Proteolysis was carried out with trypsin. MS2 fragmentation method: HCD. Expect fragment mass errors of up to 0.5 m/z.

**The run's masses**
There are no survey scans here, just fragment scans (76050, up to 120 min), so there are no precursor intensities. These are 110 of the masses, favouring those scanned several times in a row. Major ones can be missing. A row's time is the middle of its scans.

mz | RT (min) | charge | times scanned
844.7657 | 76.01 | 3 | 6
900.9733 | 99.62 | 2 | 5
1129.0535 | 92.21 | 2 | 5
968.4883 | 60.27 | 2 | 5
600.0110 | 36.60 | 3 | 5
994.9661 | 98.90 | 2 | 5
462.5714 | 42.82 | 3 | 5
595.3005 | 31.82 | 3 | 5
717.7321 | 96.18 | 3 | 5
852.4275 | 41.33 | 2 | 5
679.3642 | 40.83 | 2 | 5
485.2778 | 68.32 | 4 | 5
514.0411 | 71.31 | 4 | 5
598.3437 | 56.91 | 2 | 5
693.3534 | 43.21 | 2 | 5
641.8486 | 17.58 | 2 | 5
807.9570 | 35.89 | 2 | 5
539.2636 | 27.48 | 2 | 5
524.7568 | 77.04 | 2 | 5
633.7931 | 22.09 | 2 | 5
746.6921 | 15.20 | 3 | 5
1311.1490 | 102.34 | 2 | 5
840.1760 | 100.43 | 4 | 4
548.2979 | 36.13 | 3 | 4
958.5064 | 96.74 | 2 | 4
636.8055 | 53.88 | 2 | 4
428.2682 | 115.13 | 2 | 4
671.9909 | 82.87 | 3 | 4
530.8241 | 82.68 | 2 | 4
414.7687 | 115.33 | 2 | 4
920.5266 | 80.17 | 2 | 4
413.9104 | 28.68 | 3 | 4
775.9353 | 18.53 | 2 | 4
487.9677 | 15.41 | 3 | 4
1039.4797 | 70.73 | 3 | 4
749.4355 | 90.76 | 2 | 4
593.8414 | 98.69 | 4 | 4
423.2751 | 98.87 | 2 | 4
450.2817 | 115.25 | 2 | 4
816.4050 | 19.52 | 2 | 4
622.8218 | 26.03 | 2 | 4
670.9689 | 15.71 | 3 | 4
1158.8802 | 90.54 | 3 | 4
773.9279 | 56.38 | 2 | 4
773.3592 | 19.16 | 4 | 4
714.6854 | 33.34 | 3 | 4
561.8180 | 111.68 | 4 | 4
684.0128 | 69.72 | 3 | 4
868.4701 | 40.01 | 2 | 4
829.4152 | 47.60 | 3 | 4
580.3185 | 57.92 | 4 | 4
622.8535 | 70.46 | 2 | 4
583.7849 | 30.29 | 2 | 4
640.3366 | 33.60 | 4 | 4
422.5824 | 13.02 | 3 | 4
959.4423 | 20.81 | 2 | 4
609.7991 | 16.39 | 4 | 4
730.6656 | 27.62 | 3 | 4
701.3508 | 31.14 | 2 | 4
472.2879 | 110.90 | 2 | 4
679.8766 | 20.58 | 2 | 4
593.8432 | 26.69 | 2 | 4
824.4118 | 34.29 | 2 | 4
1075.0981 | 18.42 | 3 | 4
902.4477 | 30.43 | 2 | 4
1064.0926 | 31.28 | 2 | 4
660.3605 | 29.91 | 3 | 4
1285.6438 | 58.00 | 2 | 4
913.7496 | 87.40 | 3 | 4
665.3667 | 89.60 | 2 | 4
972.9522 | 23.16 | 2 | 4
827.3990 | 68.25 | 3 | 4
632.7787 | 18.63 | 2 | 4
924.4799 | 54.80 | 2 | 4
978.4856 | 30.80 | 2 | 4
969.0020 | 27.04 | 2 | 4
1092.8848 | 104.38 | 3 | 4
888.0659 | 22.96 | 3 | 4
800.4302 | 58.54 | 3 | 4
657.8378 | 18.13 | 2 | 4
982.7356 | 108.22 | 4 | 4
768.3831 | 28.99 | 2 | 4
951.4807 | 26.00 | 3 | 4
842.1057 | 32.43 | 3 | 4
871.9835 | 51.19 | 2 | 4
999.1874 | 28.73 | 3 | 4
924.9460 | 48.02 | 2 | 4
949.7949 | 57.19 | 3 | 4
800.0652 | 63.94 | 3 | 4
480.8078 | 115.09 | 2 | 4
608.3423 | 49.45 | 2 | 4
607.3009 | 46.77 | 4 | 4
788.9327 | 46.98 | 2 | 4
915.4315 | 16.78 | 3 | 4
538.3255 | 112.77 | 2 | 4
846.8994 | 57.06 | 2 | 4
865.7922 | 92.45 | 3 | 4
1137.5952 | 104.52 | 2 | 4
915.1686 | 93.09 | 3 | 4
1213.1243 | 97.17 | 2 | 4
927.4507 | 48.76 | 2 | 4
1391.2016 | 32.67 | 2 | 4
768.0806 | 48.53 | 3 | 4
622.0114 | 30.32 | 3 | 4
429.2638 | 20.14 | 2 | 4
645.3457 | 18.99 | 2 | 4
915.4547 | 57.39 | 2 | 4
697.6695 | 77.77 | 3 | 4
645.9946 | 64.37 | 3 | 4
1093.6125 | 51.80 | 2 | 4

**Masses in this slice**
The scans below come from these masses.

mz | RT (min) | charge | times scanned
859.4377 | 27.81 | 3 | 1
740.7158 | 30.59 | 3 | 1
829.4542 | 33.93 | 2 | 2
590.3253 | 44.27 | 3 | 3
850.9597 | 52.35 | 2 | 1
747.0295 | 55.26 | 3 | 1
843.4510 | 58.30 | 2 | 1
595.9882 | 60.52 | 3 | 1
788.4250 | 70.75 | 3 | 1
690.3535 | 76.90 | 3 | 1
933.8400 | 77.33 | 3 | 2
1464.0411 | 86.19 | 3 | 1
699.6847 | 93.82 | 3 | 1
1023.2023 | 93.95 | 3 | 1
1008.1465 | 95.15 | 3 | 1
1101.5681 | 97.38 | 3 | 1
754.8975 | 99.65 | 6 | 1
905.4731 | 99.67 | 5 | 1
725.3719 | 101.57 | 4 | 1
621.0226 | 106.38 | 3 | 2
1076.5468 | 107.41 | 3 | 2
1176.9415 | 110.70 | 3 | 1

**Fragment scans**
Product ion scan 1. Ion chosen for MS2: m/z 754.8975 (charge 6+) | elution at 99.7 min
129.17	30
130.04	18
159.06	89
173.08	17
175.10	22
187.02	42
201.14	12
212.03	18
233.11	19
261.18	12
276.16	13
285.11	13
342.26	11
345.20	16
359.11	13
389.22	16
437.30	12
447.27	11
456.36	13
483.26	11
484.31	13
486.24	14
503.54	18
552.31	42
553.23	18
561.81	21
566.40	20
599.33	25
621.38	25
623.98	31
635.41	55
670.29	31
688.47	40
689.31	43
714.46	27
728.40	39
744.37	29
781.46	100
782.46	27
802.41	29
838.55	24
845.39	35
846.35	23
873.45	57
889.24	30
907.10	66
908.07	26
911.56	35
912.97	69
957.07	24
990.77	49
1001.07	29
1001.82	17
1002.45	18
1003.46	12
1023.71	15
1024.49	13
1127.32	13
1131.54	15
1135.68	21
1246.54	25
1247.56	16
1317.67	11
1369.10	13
Best hit: RSELIAKIPNFWVTTFVNHPQVSALLGEEDEEALHYLTR via the M+1 peak
Certainty: very likely
Annotated peaks: y1+ = 175.10, y2+ = 276.16, y3+ = 389.22, y4+ = 552.31, y5+ = 689.31, y6+ = 802.41, y7+ = 873.45, y7++ = 437.30, y8+ = 1002.45, y9+ = 1131.54, y9++ = 566.40, y10+ = 1246.54, y10++ = 623.98, y11++ = 688.47, y20++ = 1135.68, y25+++ = 957.07, y26+++ = 990.77, b3++ = 187.02, b4+ = 486.24, b5+ = 599.33, b6+ = 670.29, b8+ = 911.56, b8++ = 456.36, b10++ = 561.81, b11++ = 635.41, b12++ = 728.40, b23+++ = 889.24, b24++ = 1369.10, b24+++ = 912.97, a1+ = 129.17, y5++ or a3+ = 345.20, y13++ or b7-NH3+ = 781.46, Imm-W = 159.06, y4+ 13C = 553.23, y8+ 13C = 1003.46, y10+ 13C = 1247.56

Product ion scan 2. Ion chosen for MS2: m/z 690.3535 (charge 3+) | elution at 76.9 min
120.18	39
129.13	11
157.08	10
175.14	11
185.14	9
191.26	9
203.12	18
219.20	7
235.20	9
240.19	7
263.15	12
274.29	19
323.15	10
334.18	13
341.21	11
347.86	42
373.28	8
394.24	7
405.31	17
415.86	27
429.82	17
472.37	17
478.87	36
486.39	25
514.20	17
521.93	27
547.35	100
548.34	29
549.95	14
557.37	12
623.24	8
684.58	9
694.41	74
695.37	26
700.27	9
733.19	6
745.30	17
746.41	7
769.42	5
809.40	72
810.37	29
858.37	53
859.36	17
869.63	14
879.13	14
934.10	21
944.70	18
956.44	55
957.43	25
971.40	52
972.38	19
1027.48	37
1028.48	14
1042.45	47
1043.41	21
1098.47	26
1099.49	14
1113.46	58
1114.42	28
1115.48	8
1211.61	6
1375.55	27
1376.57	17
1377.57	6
Best hit: SDEEGRALLAAFDFPFRK
Certainty: near certain
Annotated peaks: y4+ = 547.35, y4++ = 274.29, y5+ = 694.41, y5++ = 347.86, y6+ = 809.40, y6++ = 405.31, y7+ = 956.44, y7++ = 478.87, y8+ = 1027.48, y8++ = 514.20, y9+ = 1098.47, y9++ = 549.95, y10+ = 1211.61, y15++ = 869.63, y16++ = 934.10, y16+++ = 623.24, b2+ = 203.12, b7+ = 745.30, b7++ = 373.28, b8+ = 858.37, b8++ = 429.82, b9+ = 971.40, b9++ = 486.39, b10+ = 1042.45, b10++ = 521.93, b11+ = 1113.46, b11++ = 557.37, b13+ = 1375.55, y1-H2O+ = 129.13, p-H2O+++ = 684.58, Imm-F = 120.18, y4+ 13C = 548.34, y5+ 13C = 695.37, b7+ 13C = 746.41, b8+ 13C = 859.36, y7+ 13C = 957.43, b9+ 13C = 972.38, y8+ 13C = 1028.48, b10+ 13C = 1043.41, y9+ 13C = 1099.49, b11+ 13C = 1114.42, b13+ 13C = 1376.57

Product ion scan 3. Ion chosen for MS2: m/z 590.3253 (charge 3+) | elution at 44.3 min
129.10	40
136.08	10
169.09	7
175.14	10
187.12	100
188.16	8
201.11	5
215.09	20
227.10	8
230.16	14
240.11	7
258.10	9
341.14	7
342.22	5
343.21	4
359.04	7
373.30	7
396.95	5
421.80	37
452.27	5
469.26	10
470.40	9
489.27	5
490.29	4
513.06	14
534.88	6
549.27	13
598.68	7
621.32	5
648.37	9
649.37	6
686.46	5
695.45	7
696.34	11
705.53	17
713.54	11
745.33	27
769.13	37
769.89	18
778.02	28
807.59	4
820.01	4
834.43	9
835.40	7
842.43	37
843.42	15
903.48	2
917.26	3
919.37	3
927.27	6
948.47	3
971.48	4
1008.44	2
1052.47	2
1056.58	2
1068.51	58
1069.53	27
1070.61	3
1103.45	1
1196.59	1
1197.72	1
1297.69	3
Best hit: TLQETKPEPPVNFLR
Certainty: near certain
Annotated peaks: y1+ = 175.14, y4+ = 549.27, y5+ = 648.37, y6+ = 745.33, y6++ = 373.30, y7+ = 842.43, y7++ = 421.80, y8+ = 971.48, y9+ = 1068.51, y9++ = 534.88, y10+ = 1196.59, y10++ = 598.68, y11+ = 1297.69, y13++ = 778.02, y14++ = 834.43, b2+ = 215.09, y13-H2O++ = 769.13, a2+ = 187.12, b9++ or y13-H2O+++ = 513.06, y7+ 13C = 843.42, y9+ 13C = 1069.53, y10+ 13C = 1197.72

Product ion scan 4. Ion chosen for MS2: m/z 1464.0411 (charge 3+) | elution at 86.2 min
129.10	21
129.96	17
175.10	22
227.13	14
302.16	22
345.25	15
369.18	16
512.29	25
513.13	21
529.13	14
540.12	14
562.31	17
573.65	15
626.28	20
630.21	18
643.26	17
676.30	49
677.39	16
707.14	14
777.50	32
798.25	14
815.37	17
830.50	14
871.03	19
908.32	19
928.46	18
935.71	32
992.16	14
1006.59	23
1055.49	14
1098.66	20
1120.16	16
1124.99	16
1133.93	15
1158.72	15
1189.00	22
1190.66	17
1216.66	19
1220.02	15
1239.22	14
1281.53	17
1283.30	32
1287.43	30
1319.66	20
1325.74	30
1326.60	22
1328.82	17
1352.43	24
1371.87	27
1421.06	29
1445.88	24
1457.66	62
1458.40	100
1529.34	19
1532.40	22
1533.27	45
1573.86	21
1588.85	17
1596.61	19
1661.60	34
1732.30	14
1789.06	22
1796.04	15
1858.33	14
Best hit: EATIDVN(deam)ALAAKQPVTEQEIASYYEQNKNNFMTPEQFR via the M+1 peak
Certainty: very likely
Annotated peaks: y1+ = 175.10, y5+ = 676.30, y6+ = 777.50, y7+ = 908.32, y8+ = 1055.49, y10+ = 1283.30, y17++ = 1098.66, y18++ = 1133.93, y19++ = 1190.66, y25++ = 1532.40, y26++ = 1596.61, y33+++ = 1287.43, y34+++ = 1325.74, y37+++ = 1421.06, b3+ = 302.16, b8+ = 815.37, b9+ = 928.46, y4-NH3+ = 562.31, b5-H2O+ = 512.29, b8-NH3+ = 798.25, b31-H2O++ = 1732.30, p-H2O+++ = 1457.66, y5+ 13C = 677.39

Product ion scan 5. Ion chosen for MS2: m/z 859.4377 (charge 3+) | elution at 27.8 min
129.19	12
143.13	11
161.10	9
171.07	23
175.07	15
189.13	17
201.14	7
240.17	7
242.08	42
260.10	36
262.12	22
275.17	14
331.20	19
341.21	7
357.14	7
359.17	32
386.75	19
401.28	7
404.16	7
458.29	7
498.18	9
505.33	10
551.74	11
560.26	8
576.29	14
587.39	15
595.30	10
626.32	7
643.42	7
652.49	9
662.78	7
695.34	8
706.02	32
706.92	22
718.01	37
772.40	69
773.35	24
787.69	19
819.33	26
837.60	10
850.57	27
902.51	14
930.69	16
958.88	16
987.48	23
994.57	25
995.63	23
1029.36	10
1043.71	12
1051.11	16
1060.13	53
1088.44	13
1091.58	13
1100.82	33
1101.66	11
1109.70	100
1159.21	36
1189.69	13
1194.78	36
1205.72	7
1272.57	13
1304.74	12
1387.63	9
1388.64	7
Best hit: TSAVVEETREAVDTTSQPVATEKK
Certainty: near certain
Annotated peaks: y2+ = 275.17, y3+ = 404.16, y4+ = 505.33, y5+ = 576.29, y7+ = 772.40, y7++ = 386.75, y9+ = 987.48, y10+ = 1088.44, y11+ = 1189.69, y11++ = 595.30, y12+ = 1304.74, y19++ = 1060.13, y20++ = 1109.70, y21++ = 1159.21, y22++ = 1194.78, b2+ = 189.13, b3+ = 260.10, b4+ = 359.17, b5+ = 458.29, b10++ = 551.74, b12+ = 1272.57, b13+ = 1387.63, y19-H2O++ = 1051.11, b2-H2O+ = 171.07, b3-H2O+ = 242.08, b4-H2O+ = 341.21, a2+ = 161.10, a4+ = 331.20, y7+ 13C = 773.35, b13+ 13C = 1388.64

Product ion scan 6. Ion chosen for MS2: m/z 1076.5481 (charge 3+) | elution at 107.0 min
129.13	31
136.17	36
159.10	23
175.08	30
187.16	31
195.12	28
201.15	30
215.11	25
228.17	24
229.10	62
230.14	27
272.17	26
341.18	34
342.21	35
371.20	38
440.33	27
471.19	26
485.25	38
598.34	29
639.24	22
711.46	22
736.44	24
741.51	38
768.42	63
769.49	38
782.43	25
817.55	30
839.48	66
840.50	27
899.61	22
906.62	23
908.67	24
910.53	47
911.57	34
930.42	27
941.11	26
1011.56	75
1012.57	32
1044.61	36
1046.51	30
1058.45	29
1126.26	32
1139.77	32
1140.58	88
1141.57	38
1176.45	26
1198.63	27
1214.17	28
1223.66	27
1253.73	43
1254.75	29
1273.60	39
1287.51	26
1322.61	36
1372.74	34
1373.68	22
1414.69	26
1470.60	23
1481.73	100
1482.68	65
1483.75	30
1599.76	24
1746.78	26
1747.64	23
Best hit: YPHLPYQFQASEN(deam)GLPMIETAAGLLNPVR
Certainty: very likely
Alternative assignments: YPHLPYQFQ(deam)ASENGLPMIETAAGLLNPVR (long shot); YPHLPYQFQASENGLPMIETAAGLLNPVR via the M+1 peak (long shot)
Annotated peaks under the best match: y1+ = 175.08, y3+ = 371.20, y4+ = 485.25, y5+ = 598.34, y6+ = 711.46, y7+ = 768.42, y8+ = 839.48, y9+ = 910.53, y10+ = 1011.56, y11+ = 1140.58, y12+ = 1253.73, y14+ = 1481.73, y14++ = 741.51, b8+ = 1046.51, b15+ = 1746.78, b18++ = 1044.61, b14++ or y16-H2O++ = 817.55, Imm-Y = 136.17, y7+ 13C = 769.49, y8+ 13C = 840.50, y9+ 13C = 911.57, y10+ 13C = 1012.57, y11+ 13C = 1141.57, y12+ 13C = 1254.75, y14+ 13C = 1482.68, b15+ 13C = 1747.64

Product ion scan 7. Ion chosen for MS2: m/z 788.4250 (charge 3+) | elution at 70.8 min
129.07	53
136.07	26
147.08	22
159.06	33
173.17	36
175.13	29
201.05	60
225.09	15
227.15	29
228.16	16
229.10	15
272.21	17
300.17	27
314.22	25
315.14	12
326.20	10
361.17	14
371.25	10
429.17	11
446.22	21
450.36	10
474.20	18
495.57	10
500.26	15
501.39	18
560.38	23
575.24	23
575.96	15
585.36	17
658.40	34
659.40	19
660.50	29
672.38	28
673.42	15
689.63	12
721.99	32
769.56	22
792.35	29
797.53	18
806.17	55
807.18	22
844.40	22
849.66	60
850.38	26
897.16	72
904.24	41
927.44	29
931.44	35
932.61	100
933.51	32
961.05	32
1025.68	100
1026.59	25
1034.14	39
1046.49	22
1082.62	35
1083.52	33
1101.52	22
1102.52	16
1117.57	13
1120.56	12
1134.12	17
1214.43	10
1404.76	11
Best hit: AELWAGIRHDIGLSGDSPLLSR
Certainty: very likely
Annotated peaks: y1+ = 175.13, y5+ = 585.36, y6+ = 672.38, y8+ = 844.40, y9+ = 931.44, y11+ = 1101.52, y17++ = 897.16, y18++ = 932.61, y19++ = 1025.68, y20+++ = 721.99, b2+ = 201.05, b3+ = 314.22, b4+ = 500.26, b10++ = 575.24, b12++ = 660.50, a2+ = 173.17, Imm-W = 159.06, y6+ 13C = 673.42, y11+ 13C = 1102.52

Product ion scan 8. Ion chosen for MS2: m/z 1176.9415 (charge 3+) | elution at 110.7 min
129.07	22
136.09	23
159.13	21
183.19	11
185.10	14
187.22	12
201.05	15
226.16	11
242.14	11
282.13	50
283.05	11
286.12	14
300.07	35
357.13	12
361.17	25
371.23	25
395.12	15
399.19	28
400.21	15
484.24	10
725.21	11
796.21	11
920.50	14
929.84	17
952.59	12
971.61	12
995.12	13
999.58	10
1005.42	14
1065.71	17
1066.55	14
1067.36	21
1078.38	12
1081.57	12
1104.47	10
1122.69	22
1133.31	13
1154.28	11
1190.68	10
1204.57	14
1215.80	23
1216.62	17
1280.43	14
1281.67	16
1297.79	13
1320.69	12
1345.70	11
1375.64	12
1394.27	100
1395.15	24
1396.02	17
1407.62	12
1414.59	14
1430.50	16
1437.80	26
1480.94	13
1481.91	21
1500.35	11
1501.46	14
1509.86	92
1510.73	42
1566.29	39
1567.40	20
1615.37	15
Best hit: LSVVIGSSPQMWLNLQNAWSLAEAEKTVDVSR
Certainty: very likely
Annotated peaks: y3+ = 361.17, y11+ = 1204.57, y17++ = 952.59, y20++ = 1122.69, y21++ = 1215.80, y26++ = 1480.94, y29++ = 1615.37, b2+ = 201.05, b3+ = 300.07, b4+ = 399.19, y27-H2O++ = 1500.35, b2-H2O+ = 183.19, b3-H2O+ = 282.13, b11-H2O+ = 1081.57, b21-H2O++ = 1154.28, a4+ = 371.23, y10+ or y31-H2O+++ = 1133.31, Imm-W = 159.13

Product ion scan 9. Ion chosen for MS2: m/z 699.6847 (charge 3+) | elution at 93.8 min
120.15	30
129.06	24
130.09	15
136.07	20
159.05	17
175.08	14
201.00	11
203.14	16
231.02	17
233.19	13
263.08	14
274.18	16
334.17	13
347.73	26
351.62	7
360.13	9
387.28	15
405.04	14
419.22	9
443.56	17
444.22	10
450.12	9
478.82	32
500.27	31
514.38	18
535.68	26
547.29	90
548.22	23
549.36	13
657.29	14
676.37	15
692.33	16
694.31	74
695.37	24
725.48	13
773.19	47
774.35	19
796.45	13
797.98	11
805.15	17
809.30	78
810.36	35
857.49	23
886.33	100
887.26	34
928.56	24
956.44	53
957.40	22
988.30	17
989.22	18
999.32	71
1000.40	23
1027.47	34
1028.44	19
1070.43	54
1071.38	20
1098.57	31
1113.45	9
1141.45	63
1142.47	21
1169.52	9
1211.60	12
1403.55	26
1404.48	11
Relative to scan 2, this peptide measures about 27.99 Da heavier. Shared peaks include scan 2's y5++, y6+, y7+, y7++, y8+, y8++, y9+ and y10+. Shifted by that mass, divided by the ion's charge: scan 2's b2+ to 231.02, b7+ to 773.19, b7++ to 387.28, b8+ to 886.33, b8++ to 443.56.
Best hit: (fo)-SDEEGRALLAAFDFPFRK
Certainty: likely
Annotated peaks: y3+ = 450.12, y4+ = 547.29, y4++ = 274.18, y5+ = 694.31, y5++ = 347.73, y6+ = 809.30, y7+ = 956.44, y7++ = 478.82, y8+ = 1027.47, y8++ = 514.38, y9+ = 1098.57, y10+ = 1211.60, y14++ = 805.15, b2+ = 231.02, b3+ = 360.13, b6++ = 351.62, b7+ = 773.19, b7++ = 387.28, b8+ = 886.33, b8++ = 443.56, b9+ = 999.32, b9++ = 500.27, b10+ = 1070.43, b10++ = 535.68, b11+ = 1141.45, b13+ = 1403.55, y1-H2O+ = 129.06, y5-H2O+ = 676.37, Imm-F = 120.15, y4+ 13C = 548.22, y5+ 13C = 695.37, b7+ 13C = 774.35, y6+ 13C = 810.36, b8+ 13C = 887.26, y7+ 13C = 957.40, b9+ 13C = 1000.40, y8+ 13C = 1028.44, b10+ 13C = 1071.38, b11+ 13C = 1142.47, b13+ 13C = 1404.48

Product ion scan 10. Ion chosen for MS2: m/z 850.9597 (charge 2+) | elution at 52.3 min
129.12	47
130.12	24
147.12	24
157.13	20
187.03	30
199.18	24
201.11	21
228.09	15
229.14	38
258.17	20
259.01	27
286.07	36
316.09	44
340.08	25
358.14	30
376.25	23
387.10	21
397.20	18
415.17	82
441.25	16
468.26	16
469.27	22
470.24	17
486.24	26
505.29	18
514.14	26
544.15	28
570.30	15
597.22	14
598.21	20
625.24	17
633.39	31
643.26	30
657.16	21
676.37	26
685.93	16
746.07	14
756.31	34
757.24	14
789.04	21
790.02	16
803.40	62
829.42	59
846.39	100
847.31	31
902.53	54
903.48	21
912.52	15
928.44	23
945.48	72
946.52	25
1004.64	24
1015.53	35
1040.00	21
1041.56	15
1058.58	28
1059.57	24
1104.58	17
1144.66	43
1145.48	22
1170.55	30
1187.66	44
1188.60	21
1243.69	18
Best hit: VGEEVEIVGIK(carb)ETQK
Certainty: very likely
Annotated peaks: y1+ = 147.12, y3+ = 376.25, y4+ = 505.29, y5+ = 676.37, y7+ = 846.39, y8+ = 945.48, y9+ = 1058.58, y10+ = 1187.66, b2+ = 157.13, b3+ = 286.07, b4+ = 415.17, b5+ = 514.14, b6+ = 643.26, b7+ = 756.31, b9+ = 912.52, y3-H2O+ = 358.14, y7-NH3+ = 829.42, y8-NH3+ = 928.44, y9-NH3+ = 1041.56, y10-NH3+ = 1170.55, b4-H2O+ = 397.20, b6-H2O+ = 625.24, a4+ = 387.10, a5+ = 486.24, a2+ or y1-H2O+ = 129.12, a3+ or y2-NH3+ = 258.17, b7+ 13C = 757.24, y7+ 13C = 847.31, y8+ 13C = 946.52, y9+ 13C = 1059.57, y10+ 13C = 1188.60

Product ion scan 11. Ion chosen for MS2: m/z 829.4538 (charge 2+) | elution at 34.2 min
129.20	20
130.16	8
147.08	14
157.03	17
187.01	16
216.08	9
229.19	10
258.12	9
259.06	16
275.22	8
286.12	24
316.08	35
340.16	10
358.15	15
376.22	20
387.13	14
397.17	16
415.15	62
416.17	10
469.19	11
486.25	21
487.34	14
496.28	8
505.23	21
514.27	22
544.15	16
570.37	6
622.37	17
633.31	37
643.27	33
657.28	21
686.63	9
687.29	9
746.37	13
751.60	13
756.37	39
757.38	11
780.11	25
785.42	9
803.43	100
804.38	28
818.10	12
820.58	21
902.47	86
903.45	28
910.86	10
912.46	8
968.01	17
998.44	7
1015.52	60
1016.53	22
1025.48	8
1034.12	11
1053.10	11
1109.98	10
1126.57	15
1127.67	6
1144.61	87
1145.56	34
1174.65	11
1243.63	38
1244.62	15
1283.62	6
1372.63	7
Compared with scan 10, the neutral mass is about 43.01 Da lighter. Shared peaks include that scan's b4+, b5+, b6+, b7+, b9+, y1+, y3+ and y4+. Shifted by that mass: that scan's y5+ to 633.31, y7+ to 803.43, y8+ to 902.47, y9+ to 1015.52, y10+ to 1144.61.
Best hit: VGEEVEIVGIKETQK
Certainty: near certain
Annotated peaks: y1+ = 147.08, y2+ = 275.22, y3+ = 376.22, y4+ = 505.23, y5+ = 633.31, y6+ = 746.37, y7+ = 803.43, y8+ = 902.47, y9+ = 1015.52, y10+ = 1144.61, y11+ = 1243.63, y11++ = 622.37, y12+ = 1372.63, y13++ = 751.60, y14++ = 780.11, b2+ = 157.03, b3+ = 286.12, b4+ = 415.15, b5+ = 514.27, b6+ = 643.27, b7+ = 756.37, b9+ = 912.46, b10+ = 1025.48, y3-H2O+ = 358.15, y7-H2O+ = 785.42, y9-NH3+ = 998.44, b4-H2O+ = 397.17, b5-H2O+ = 496.28, a4+ = 387.13, a5+ = 486.25, a3+ or y2-NH3+ = 258.12, p-H2O++ = 820.58, b4+ 13C = 416.17, b7+ 13C = 757.38, y7+ 13C = 804.38, y8+ 13C = 903.45, y9+ 13C = 1016.53, y10+ 13C = 1145.56, y11+ 13C = 1244.62

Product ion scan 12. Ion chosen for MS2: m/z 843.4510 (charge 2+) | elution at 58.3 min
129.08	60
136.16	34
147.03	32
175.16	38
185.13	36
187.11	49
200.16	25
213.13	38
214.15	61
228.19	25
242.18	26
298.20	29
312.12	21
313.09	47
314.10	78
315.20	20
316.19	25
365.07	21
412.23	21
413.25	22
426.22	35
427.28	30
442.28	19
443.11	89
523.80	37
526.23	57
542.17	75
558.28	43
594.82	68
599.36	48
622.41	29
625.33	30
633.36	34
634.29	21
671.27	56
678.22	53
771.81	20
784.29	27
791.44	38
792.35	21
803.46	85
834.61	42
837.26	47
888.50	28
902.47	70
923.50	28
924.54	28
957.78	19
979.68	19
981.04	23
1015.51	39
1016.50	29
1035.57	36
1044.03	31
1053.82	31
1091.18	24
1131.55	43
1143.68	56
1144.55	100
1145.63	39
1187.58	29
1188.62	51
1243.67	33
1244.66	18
Against scan 11, this peptide measures about 27.99 Da heavier. The peaks in common include scan 11's y1+, y5+, y7+, y8+, y9+, y10+, y11+ and y11++. Moved by the same mass: that scan's b2+ to 185.13, b3+ to 314.10, b4+ to 443.11, b5+ to 542.17, b6+ to 671.27.
Best hit: (fo)-VGEEVEIVGIKETQK
Certainty: very likely
Annotated peaks: y1+ = 147.03, y5+ = 633.36, y7+ = 803.46, y8+ = 902.47, y9+ = 1015.51, y10+ = 1144.55, y11+ = 1243.67, y11++ = 622.41, b2+ = 185.13, b3+ = 314.10, b4+ = 443.11, b5+ = 542.17, b6+ = 671.27, b7+ = 784.29, y1-H2O+ = 129.08, p-H2O++ = 834.61, y9+ 13C = 1016.50, y10+ 13C = 1145.63, y11+ 13C = 1244.66

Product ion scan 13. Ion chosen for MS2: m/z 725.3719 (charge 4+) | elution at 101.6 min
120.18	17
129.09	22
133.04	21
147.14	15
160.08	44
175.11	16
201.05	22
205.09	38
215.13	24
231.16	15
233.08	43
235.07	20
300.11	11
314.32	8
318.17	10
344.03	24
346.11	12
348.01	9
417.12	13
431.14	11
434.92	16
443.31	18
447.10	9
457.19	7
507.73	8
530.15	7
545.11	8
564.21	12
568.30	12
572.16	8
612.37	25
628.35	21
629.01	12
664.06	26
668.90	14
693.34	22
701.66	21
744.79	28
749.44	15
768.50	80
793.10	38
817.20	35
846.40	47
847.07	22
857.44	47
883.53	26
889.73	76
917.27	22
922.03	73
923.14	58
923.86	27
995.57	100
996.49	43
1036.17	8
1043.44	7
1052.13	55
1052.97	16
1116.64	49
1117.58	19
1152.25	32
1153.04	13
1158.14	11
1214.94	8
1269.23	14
Best hit: MTESFAQ(deam)LFEESLKEIETRPGSIVR
Certainty: likely
Alternative assignments: MTESFAQLFEESLKEIETRPGSIVR via the M+1 peak (long shot)
Annotated peaks under the best match: y1+ = 175.11, y6+ = 628.35, y8++ = 443.31, y9++ = 507.73, y11++ = 629.01, y12++ = 693.34, y13++ = 749.44, y14++ = 793.10, y15++ = 857.44, y15+++ = 572.16, y16++ = 922.03, y17++ = 995.57, y18++ = 1052.13, y19++ = 1116.64, y19+++ = 744.79, y20++ = 1152.25, y20+++ = 768.50, y22++ = 1269.23, y22+++ = 846.40, y23+++ = 889.73, b2+ = 233.08, y4-NH3+ = 457.19, b2-H2O+ = 215.13, b3-H2O+ = 344.03, b4-H2O+ = 431.14, a2+ = 205.09, a5+ = 568.30, Imm-F = 120.18

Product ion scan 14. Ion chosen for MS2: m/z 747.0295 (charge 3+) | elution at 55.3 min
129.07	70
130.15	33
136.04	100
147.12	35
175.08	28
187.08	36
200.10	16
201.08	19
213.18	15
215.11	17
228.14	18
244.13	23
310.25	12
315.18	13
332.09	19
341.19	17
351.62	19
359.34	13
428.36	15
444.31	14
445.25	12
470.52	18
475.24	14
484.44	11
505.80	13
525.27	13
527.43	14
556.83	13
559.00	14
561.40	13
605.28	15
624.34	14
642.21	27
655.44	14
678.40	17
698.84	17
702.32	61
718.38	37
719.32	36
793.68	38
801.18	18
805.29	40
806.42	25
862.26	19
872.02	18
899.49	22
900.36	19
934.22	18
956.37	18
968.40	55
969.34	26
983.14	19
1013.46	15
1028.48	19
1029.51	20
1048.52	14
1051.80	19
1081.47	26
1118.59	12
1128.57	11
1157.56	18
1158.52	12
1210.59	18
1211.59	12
Best hit: AIDRADYYLEEFKENAYK via the M+1 peak
Certainty: near certain
Annotated peaks: y1+ = 147.12, y2+ = 310.25, y5+ = 624.34, y7+ = 899.49, y8+ = 1028.48, y9+ = 1157.56, b6+ = 642.21, b7+ = 805.29, b8+ = 968.40, b9+ = 1081.47, b10+ = 1210.59, y1-H2O+ = 129.07, Imm-Y = 136.04, b7+ 13C = 806.42, b8+ 13C = 969.34, y9+ 13C = 1158.52, b10+ 13C = 1211.59

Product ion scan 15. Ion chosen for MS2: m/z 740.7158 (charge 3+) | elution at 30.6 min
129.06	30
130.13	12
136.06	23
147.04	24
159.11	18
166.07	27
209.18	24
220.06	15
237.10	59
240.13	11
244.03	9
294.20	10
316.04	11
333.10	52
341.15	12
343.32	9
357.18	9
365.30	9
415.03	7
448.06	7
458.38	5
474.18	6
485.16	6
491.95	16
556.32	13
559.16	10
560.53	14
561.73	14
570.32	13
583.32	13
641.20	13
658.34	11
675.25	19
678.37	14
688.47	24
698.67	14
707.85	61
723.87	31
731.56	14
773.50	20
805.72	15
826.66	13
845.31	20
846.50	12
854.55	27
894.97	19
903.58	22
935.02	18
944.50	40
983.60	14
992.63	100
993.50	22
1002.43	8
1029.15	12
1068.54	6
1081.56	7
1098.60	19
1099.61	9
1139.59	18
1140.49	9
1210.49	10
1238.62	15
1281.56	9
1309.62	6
Best hit: VHGAFVRDQEVHAVVQDWK
Certainty: near certain
Annotated peaks: y1+ = 147.04, y2+ = 333.10, y3+ = 448.06, y5+ = 675.25, y7+ = 845.31, y8++ = 491.95, y9+ = 1081.56, y10+ = 1210.49, y12+++ = 485.16, y13++ = 805.72, y17++ = 992.63, y18+++ = 707.85, b2+ = 237.10, b3+ = 294.20, b10+ = 1139.59, b11+ = 1238.62, b12++ = 688.47, b13++ = 723.87, b14++ = 773.50, b17++ = 944.50, y1-H2O+ = 129.06, y4-NH3+ = 559.16, y17-H2O++ = 983.60, b10++ or y14+++ = 570.32, Imm-W = 159.11, y7+ 13C = 846.50, b10+ 13C = 1140.49

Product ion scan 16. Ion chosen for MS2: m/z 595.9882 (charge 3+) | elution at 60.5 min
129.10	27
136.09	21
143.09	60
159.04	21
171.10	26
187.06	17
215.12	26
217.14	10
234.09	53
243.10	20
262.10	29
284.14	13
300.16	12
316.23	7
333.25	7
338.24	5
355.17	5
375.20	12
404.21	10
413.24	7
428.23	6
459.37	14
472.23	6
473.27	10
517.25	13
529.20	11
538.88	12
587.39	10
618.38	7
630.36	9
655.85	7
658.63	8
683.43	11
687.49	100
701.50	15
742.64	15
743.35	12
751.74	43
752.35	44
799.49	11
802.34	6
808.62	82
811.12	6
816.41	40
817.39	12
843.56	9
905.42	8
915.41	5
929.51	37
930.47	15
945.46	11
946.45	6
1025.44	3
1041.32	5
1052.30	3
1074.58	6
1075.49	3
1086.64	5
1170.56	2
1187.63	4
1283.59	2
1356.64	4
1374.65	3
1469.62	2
Best hit: AVIFALPFEPAAEAPDK
Certainty: toss-up
Annotated peaks: y2+ = 262.10, y6+ = 630.36, y7+ = 701.50, y10+ = 1074.58, y14++ = 752.35, y15++ = 808.62, b2+ = 171.10, b3+ = 284.14, b13+ = 1356.64, y1-H2O+ = 129.10, y7-H2O+ = 683.43, y15-H2O++ = 799.49, a2+ = 143.09, a6+ = 587.39, y10-NH3++ or y10-H2O++ = 529.20, y14-NH3++ or y14-H2O++ = 743.35, y10+ 13C = 1075.49

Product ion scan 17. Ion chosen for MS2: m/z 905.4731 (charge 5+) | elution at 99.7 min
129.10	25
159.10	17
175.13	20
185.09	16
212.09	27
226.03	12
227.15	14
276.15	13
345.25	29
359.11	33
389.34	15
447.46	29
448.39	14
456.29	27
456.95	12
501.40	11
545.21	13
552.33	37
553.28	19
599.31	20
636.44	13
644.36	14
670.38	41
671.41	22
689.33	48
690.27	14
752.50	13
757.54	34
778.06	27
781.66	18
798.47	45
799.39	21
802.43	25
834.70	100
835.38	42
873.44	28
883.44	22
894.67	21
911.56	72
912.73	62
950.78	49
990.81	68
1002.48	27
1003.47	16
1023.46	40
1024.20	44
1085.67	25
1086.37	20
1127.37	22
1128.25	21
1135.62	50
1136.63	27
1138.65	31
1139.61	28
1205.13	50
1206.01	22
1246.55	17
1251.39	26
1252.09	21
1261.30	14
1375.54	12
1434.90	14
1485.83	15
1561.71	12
Best hit: RSELIAKIPNFWVTTFVNHPQVSALLGEEDEEALHYLTR
Certainty: near certain
Annotated peaks: y1+ = 175.13, y2+ = 276.15, y3+ = 389.34, y4+ = 552.33, y5+ = 689.33, y6+ = 802.43, y7+ = 873.44, y8+ = 1002.48, y10+ = 1246.55, y11+ = 1375.54, y13+ = 1561.71, y20++ = 1135.62, y20+++ = 757.54, y22++ = 1261.30, y25++ = 1434.90, y26+++ = 990.81, y28+++ = 1085.67, y31+++ = 1205.13, b5+ = 599.31, b6+ = 670.38, b7+ = 798.47, b8+ = 911.56, b8++ = 456.29, b13++ = 778.06, b25+++ = 950.78, y22-H2O++ = 1252.09, b2-H2O+ = 226.03, b2-NH3+ = 227.15, a1+ = 129.10, a3+ or y5++ = 345.25, y27+++ or y18++ = 1023.46, Imm-W = 159.10, b6+ 13C = 671.41, y5+ 13C = 690.27, b7+ 13C = 799.39, y8+ 13C = 1003.47

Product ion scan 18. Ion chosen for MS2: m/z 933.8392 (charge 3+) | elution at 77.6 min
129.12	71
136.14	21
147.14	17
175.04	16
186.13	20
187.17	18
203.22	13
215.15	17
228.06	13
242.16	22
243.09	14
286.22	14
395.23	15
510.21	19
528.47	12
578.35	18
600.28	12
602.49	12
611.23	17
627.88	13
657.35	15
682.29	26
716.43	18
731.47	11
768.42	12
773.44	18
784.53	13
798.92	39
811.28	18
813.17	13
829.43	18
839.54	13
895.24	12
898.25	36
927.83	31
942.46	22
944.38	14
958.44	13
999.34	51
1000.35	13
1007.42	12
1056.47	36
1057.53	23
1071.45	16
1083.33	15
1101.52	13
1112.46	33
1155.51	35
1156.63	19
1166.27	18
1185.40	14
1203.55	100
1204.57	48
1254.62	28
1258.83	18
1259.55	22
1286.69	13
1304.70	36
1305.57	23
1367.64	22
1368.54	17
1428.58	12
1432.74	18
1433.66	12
Best hit: GLIGKEEDDVVVIKTPGGEVEFEVIK
Certainty: very likely
Annotated peaks: y1+ = 147.14, y11+ = 1203.55, y11++ = 602.49, y12+ = 1304.70, y13+ = 1432.74, y14++ = 773.44, y20++ = 1101.52, y21++ = 1166.27, y23++ = 1258.83, b10+ = 1056.47, b11+ = 1155.51, b11++ = 578.35, b12+ = 1254.62, b12++ = 627.88, b13+ = 1367.64, b15++ = 798.92, b21++ = 1083.33, y1-H2O+ = 129.12, y2-H2O+ = 242.16, y12-H2O+ = 1286.69, p-H2O+++ = 927.83, b10+ 13C = 1057.53, y11+ 13C = 1204.57, y12+ 13C = 1305.57, b13+ 13C = 1368.54, y13+ 13C = 1433.66

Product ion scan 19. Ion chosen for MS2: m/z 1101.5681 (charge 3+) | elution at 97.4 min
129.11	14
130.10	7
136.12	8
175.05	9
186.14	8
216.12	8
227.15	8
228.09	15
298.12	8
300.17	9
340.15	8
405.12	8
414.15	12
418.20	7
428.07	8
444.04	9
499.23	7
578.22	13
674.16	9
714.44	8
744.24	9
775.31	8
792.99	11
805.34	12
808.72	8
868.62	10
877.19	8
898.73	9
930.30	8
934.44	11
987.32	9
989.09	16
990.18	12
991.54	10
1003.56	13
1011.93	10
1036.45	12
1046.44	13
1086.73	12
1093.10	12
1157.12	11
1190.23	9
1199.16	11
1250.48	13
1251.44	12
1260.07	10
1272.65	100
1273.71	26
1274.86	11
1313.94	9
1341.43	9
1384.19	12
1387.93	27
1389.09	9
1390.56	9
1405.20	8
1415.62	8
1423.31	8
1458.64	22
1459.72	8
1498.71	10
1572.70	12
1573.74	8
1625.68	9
Best hit: DLSDRLTGFLNNITLGELVNNQ(deam)EVLDVSGR
Certainty: long shot
Alternative assignments: DLSDRLTGFLNNITLGELVN(deam)NQEVLDVSGR (long shot); DLSDRLTGFLNNITLGELVNN(deam)QEVLDVSGR (long shot)
Annotated peaks under the best match: y1+ = 175.05, y4+ = 418.20, y9+ = 1003.56, y14+ = 1572.70, y20++ = 1093.10, b12++ = 674.16, b17++ = 930.30, b18++ = 987.32, b3-H2O+ = 298.12, b19++ or y19++ = 1036.45, y14+ 13C = 1573.74

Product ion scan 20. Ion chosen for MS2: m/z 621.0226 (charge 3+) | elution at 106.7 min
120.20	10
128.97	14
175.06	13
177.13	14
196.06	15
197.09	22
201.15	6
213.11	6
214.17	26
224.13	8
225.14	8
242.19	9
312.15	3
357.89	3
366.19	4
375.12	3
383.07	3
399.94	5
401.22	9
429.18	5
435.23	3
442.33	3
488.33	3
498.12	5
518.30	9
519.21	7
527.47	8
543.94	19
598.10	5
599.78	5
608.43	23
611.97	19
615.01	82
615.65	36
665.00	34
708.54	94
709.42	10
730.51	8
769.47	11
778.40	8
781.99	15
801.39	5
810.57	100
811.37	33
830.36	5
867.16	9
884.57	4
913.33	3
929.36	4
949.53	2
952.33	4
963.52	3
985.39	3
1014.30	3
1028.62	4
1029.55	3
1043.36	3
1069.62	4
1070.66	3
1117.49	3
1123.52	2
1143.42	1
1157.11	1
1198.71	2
Best hit: QLGFSLESIRELLSIR
Certainty: near certain
Annotated peaks: y1+ = 175.06, y3+ = 375.12, y6+ = 730.51, y9++ = 543.94, y10++ = 608.43, y11++ = 665.00, y12++ = 708.54, y13++ = 781.99, y14++ = 810.57, y15++ = 867.16, b2+ = 242.19, b2-H2O+ = 224.13, b4-NH3+ = 429.18, a2+ = 214.17, p-H2O+++ = 615.01, Imm-F = 120.20

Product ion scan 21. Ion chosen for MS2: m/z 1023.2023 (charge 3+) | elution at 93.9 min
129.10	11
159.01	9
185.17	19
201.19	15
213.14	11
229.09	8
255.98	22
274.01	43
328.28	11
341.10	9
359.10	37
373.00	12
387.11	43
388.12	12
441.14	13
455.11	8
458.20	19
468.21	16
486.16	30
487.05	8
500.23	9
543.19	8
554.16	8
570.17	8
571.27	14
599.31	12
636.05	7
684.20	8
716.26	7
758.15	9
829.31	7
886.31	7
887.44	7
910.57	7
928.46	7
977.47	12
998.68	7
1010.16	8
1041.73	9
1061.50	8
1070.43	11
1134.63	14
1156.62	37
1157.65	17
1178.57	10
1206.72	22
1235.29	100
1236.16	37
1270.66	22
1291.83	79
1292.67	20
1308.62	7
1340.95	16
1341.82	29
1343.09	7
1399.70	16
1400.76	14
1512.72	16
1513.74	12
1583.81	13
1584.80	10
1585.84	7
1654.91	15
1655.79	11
Best hit: GTDIVLGGSWQAEVAALENPTAEQIEKIK
Certainty: near certain
Annotated peaks: y10+ = 1156.62, y11+ = 1270.66, y11++ = 636.05, y12+ = 1399.70, y13+ = 1512.72, y14+ = 1583.81, y15+ = 1654.91, y18++ = 977.47, y19++ = 1041.73, y20++ = 1134.63, y21++ = 1178.57, y22++ = 1206.72, y23++ = 1235.29, y24++ = 1291.83, b3+ = 274.01, b4+ = 387.11, b5+ = 486.16, b6+ = 599.31, y1-H2O+ = 129.10, y4-NH3+ = 500.23, b3-H2O+ = 255.98, b5-H2O+ = 468.21, a4+ = 359.10, a5+ = 458.20, a6+ = 571.27, b26++ or y25++ = 1340.95, b4+ 13C = 388.12, b5+ 13C = 487.05, y10+ 13C = 1157.65, y12+ 13C = 1400.76, y13+ 13C = 1513.74, y14+ 13C = 1584.80, y15+ 13C = 1655.79

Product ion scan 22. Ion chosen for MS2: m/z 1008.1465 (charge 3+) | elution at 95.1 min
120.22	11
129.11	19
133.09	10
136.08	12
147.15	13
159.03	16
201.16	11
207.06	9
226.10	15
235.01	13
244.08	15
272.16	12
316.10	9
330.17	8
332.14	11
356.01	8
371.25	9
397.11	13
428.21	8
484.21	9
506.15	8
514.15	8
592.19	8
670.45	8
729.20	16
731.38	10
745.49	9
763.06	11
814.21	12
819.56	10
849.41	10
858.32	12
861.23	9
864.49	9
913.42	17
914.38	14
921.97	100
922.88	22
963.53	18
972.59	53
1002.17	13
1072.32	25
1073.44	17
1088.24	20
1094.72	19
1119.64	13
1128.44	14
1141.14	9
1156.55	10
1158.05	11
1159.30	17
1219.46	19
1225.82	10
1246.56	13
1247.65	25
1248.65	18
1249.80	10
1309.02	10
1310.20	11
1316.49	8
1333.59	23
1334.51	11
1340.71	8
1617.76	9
Best hit: FSVGDSLELMTPQGNINFTLEHMENAK
Certainty: near certain
Annotated peaks: y1+ = 147.15, y3+ = 332.14, y5+ = 592.19, y6+ = 729.20, y7+ = 858.32, y9+ = 1072.32, y10+ = 1219.46, y11+ = 1333.59, y14+ = 1617.76, y16++ = 921.97, y17++ = 972.59, y19++ = 1094.72, y20++ = 1159.30, b2+ = 235.01, b5+ = 506.15, y15-H2O++ = 864.49, y17-H2O++ = 963.53, b3-H2O+ = 316.10, a2+ = 207.06, y23++ or y11-NH3+ = 1316.49, p-H2O+++ = 1002.17, y9+ 13C = 1073.44, y11+ 13C = 1334.51

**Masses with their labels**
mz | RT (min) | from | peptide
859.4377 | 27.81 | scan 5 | TSAVVEETREAVDTTSQPVATEKK
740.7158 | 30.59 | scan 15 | VHGAFVRDQEVHAVVQDWK
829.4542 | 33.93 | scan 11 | VGEEVEIVGIKETQK
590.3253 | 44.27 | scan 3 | TLQETKPEPPVNFLR
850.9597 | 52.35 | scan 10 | VGEEVEIVGIK(carb)ETQK
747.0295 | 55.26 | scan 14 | AIDRADYYLEEFKENAYK via the M+1 peak
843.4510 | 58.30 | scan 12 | (fo)-VGEEVEIVGIKETQK
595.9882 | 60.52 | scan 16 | AVIFALPFEPAAEAPDK (uncertain)
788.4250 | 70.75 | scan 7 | AELWAGIRHDIGLSGDSPLLSR
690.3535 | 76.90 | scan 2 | SDEEGRALLAAFDFPFRK
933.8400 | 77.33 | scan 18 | GLIGKEEDDVVVIKTPGGEVEFEVIK
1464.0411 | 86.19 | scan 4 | EATIDVN(deam)ALAAKQPVTEQEIASYYEQNKNNFMTPEQFR via the M+1 peak
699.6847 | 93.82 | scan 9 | (fo)-SDEEGRALLAAFDFPFRK (uncertain)
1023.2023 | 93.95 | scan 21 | GTDIVLGGSWQAEVAALENPTAEQIEKIK
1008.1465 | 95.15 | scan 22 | FSVGDSLELMTPQGNINFTLEHMENAK
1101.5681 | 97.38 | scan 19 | DLSDRLTGFLNNITLGELVNNQ(deam)EVLDVSGR (only a guess)
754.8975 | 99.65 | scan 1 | RSELIAKIPNFWVTTFVNHPQVSALLGEEDEEALHYLTR via the M+1 peak
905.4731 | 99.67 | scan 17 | RSELIAKIPNFWVTTFVNHPQVSALLGEEDEEALHYLTR
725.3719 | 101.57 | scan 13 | MTESFAQ(deam)LFEESLKEIETRPGSIVR (uncertain)
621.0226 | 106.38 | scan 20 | QLGFSLESIRELLSIR
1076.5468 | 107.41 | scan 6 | YPHLPYQFQASEN(deam)GLPMIETAAGLLNPVR (modification uncertain)
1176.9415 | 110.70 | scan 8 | LSVVIGSSPQMWLNLQNAWSLAEAEKTVDVSR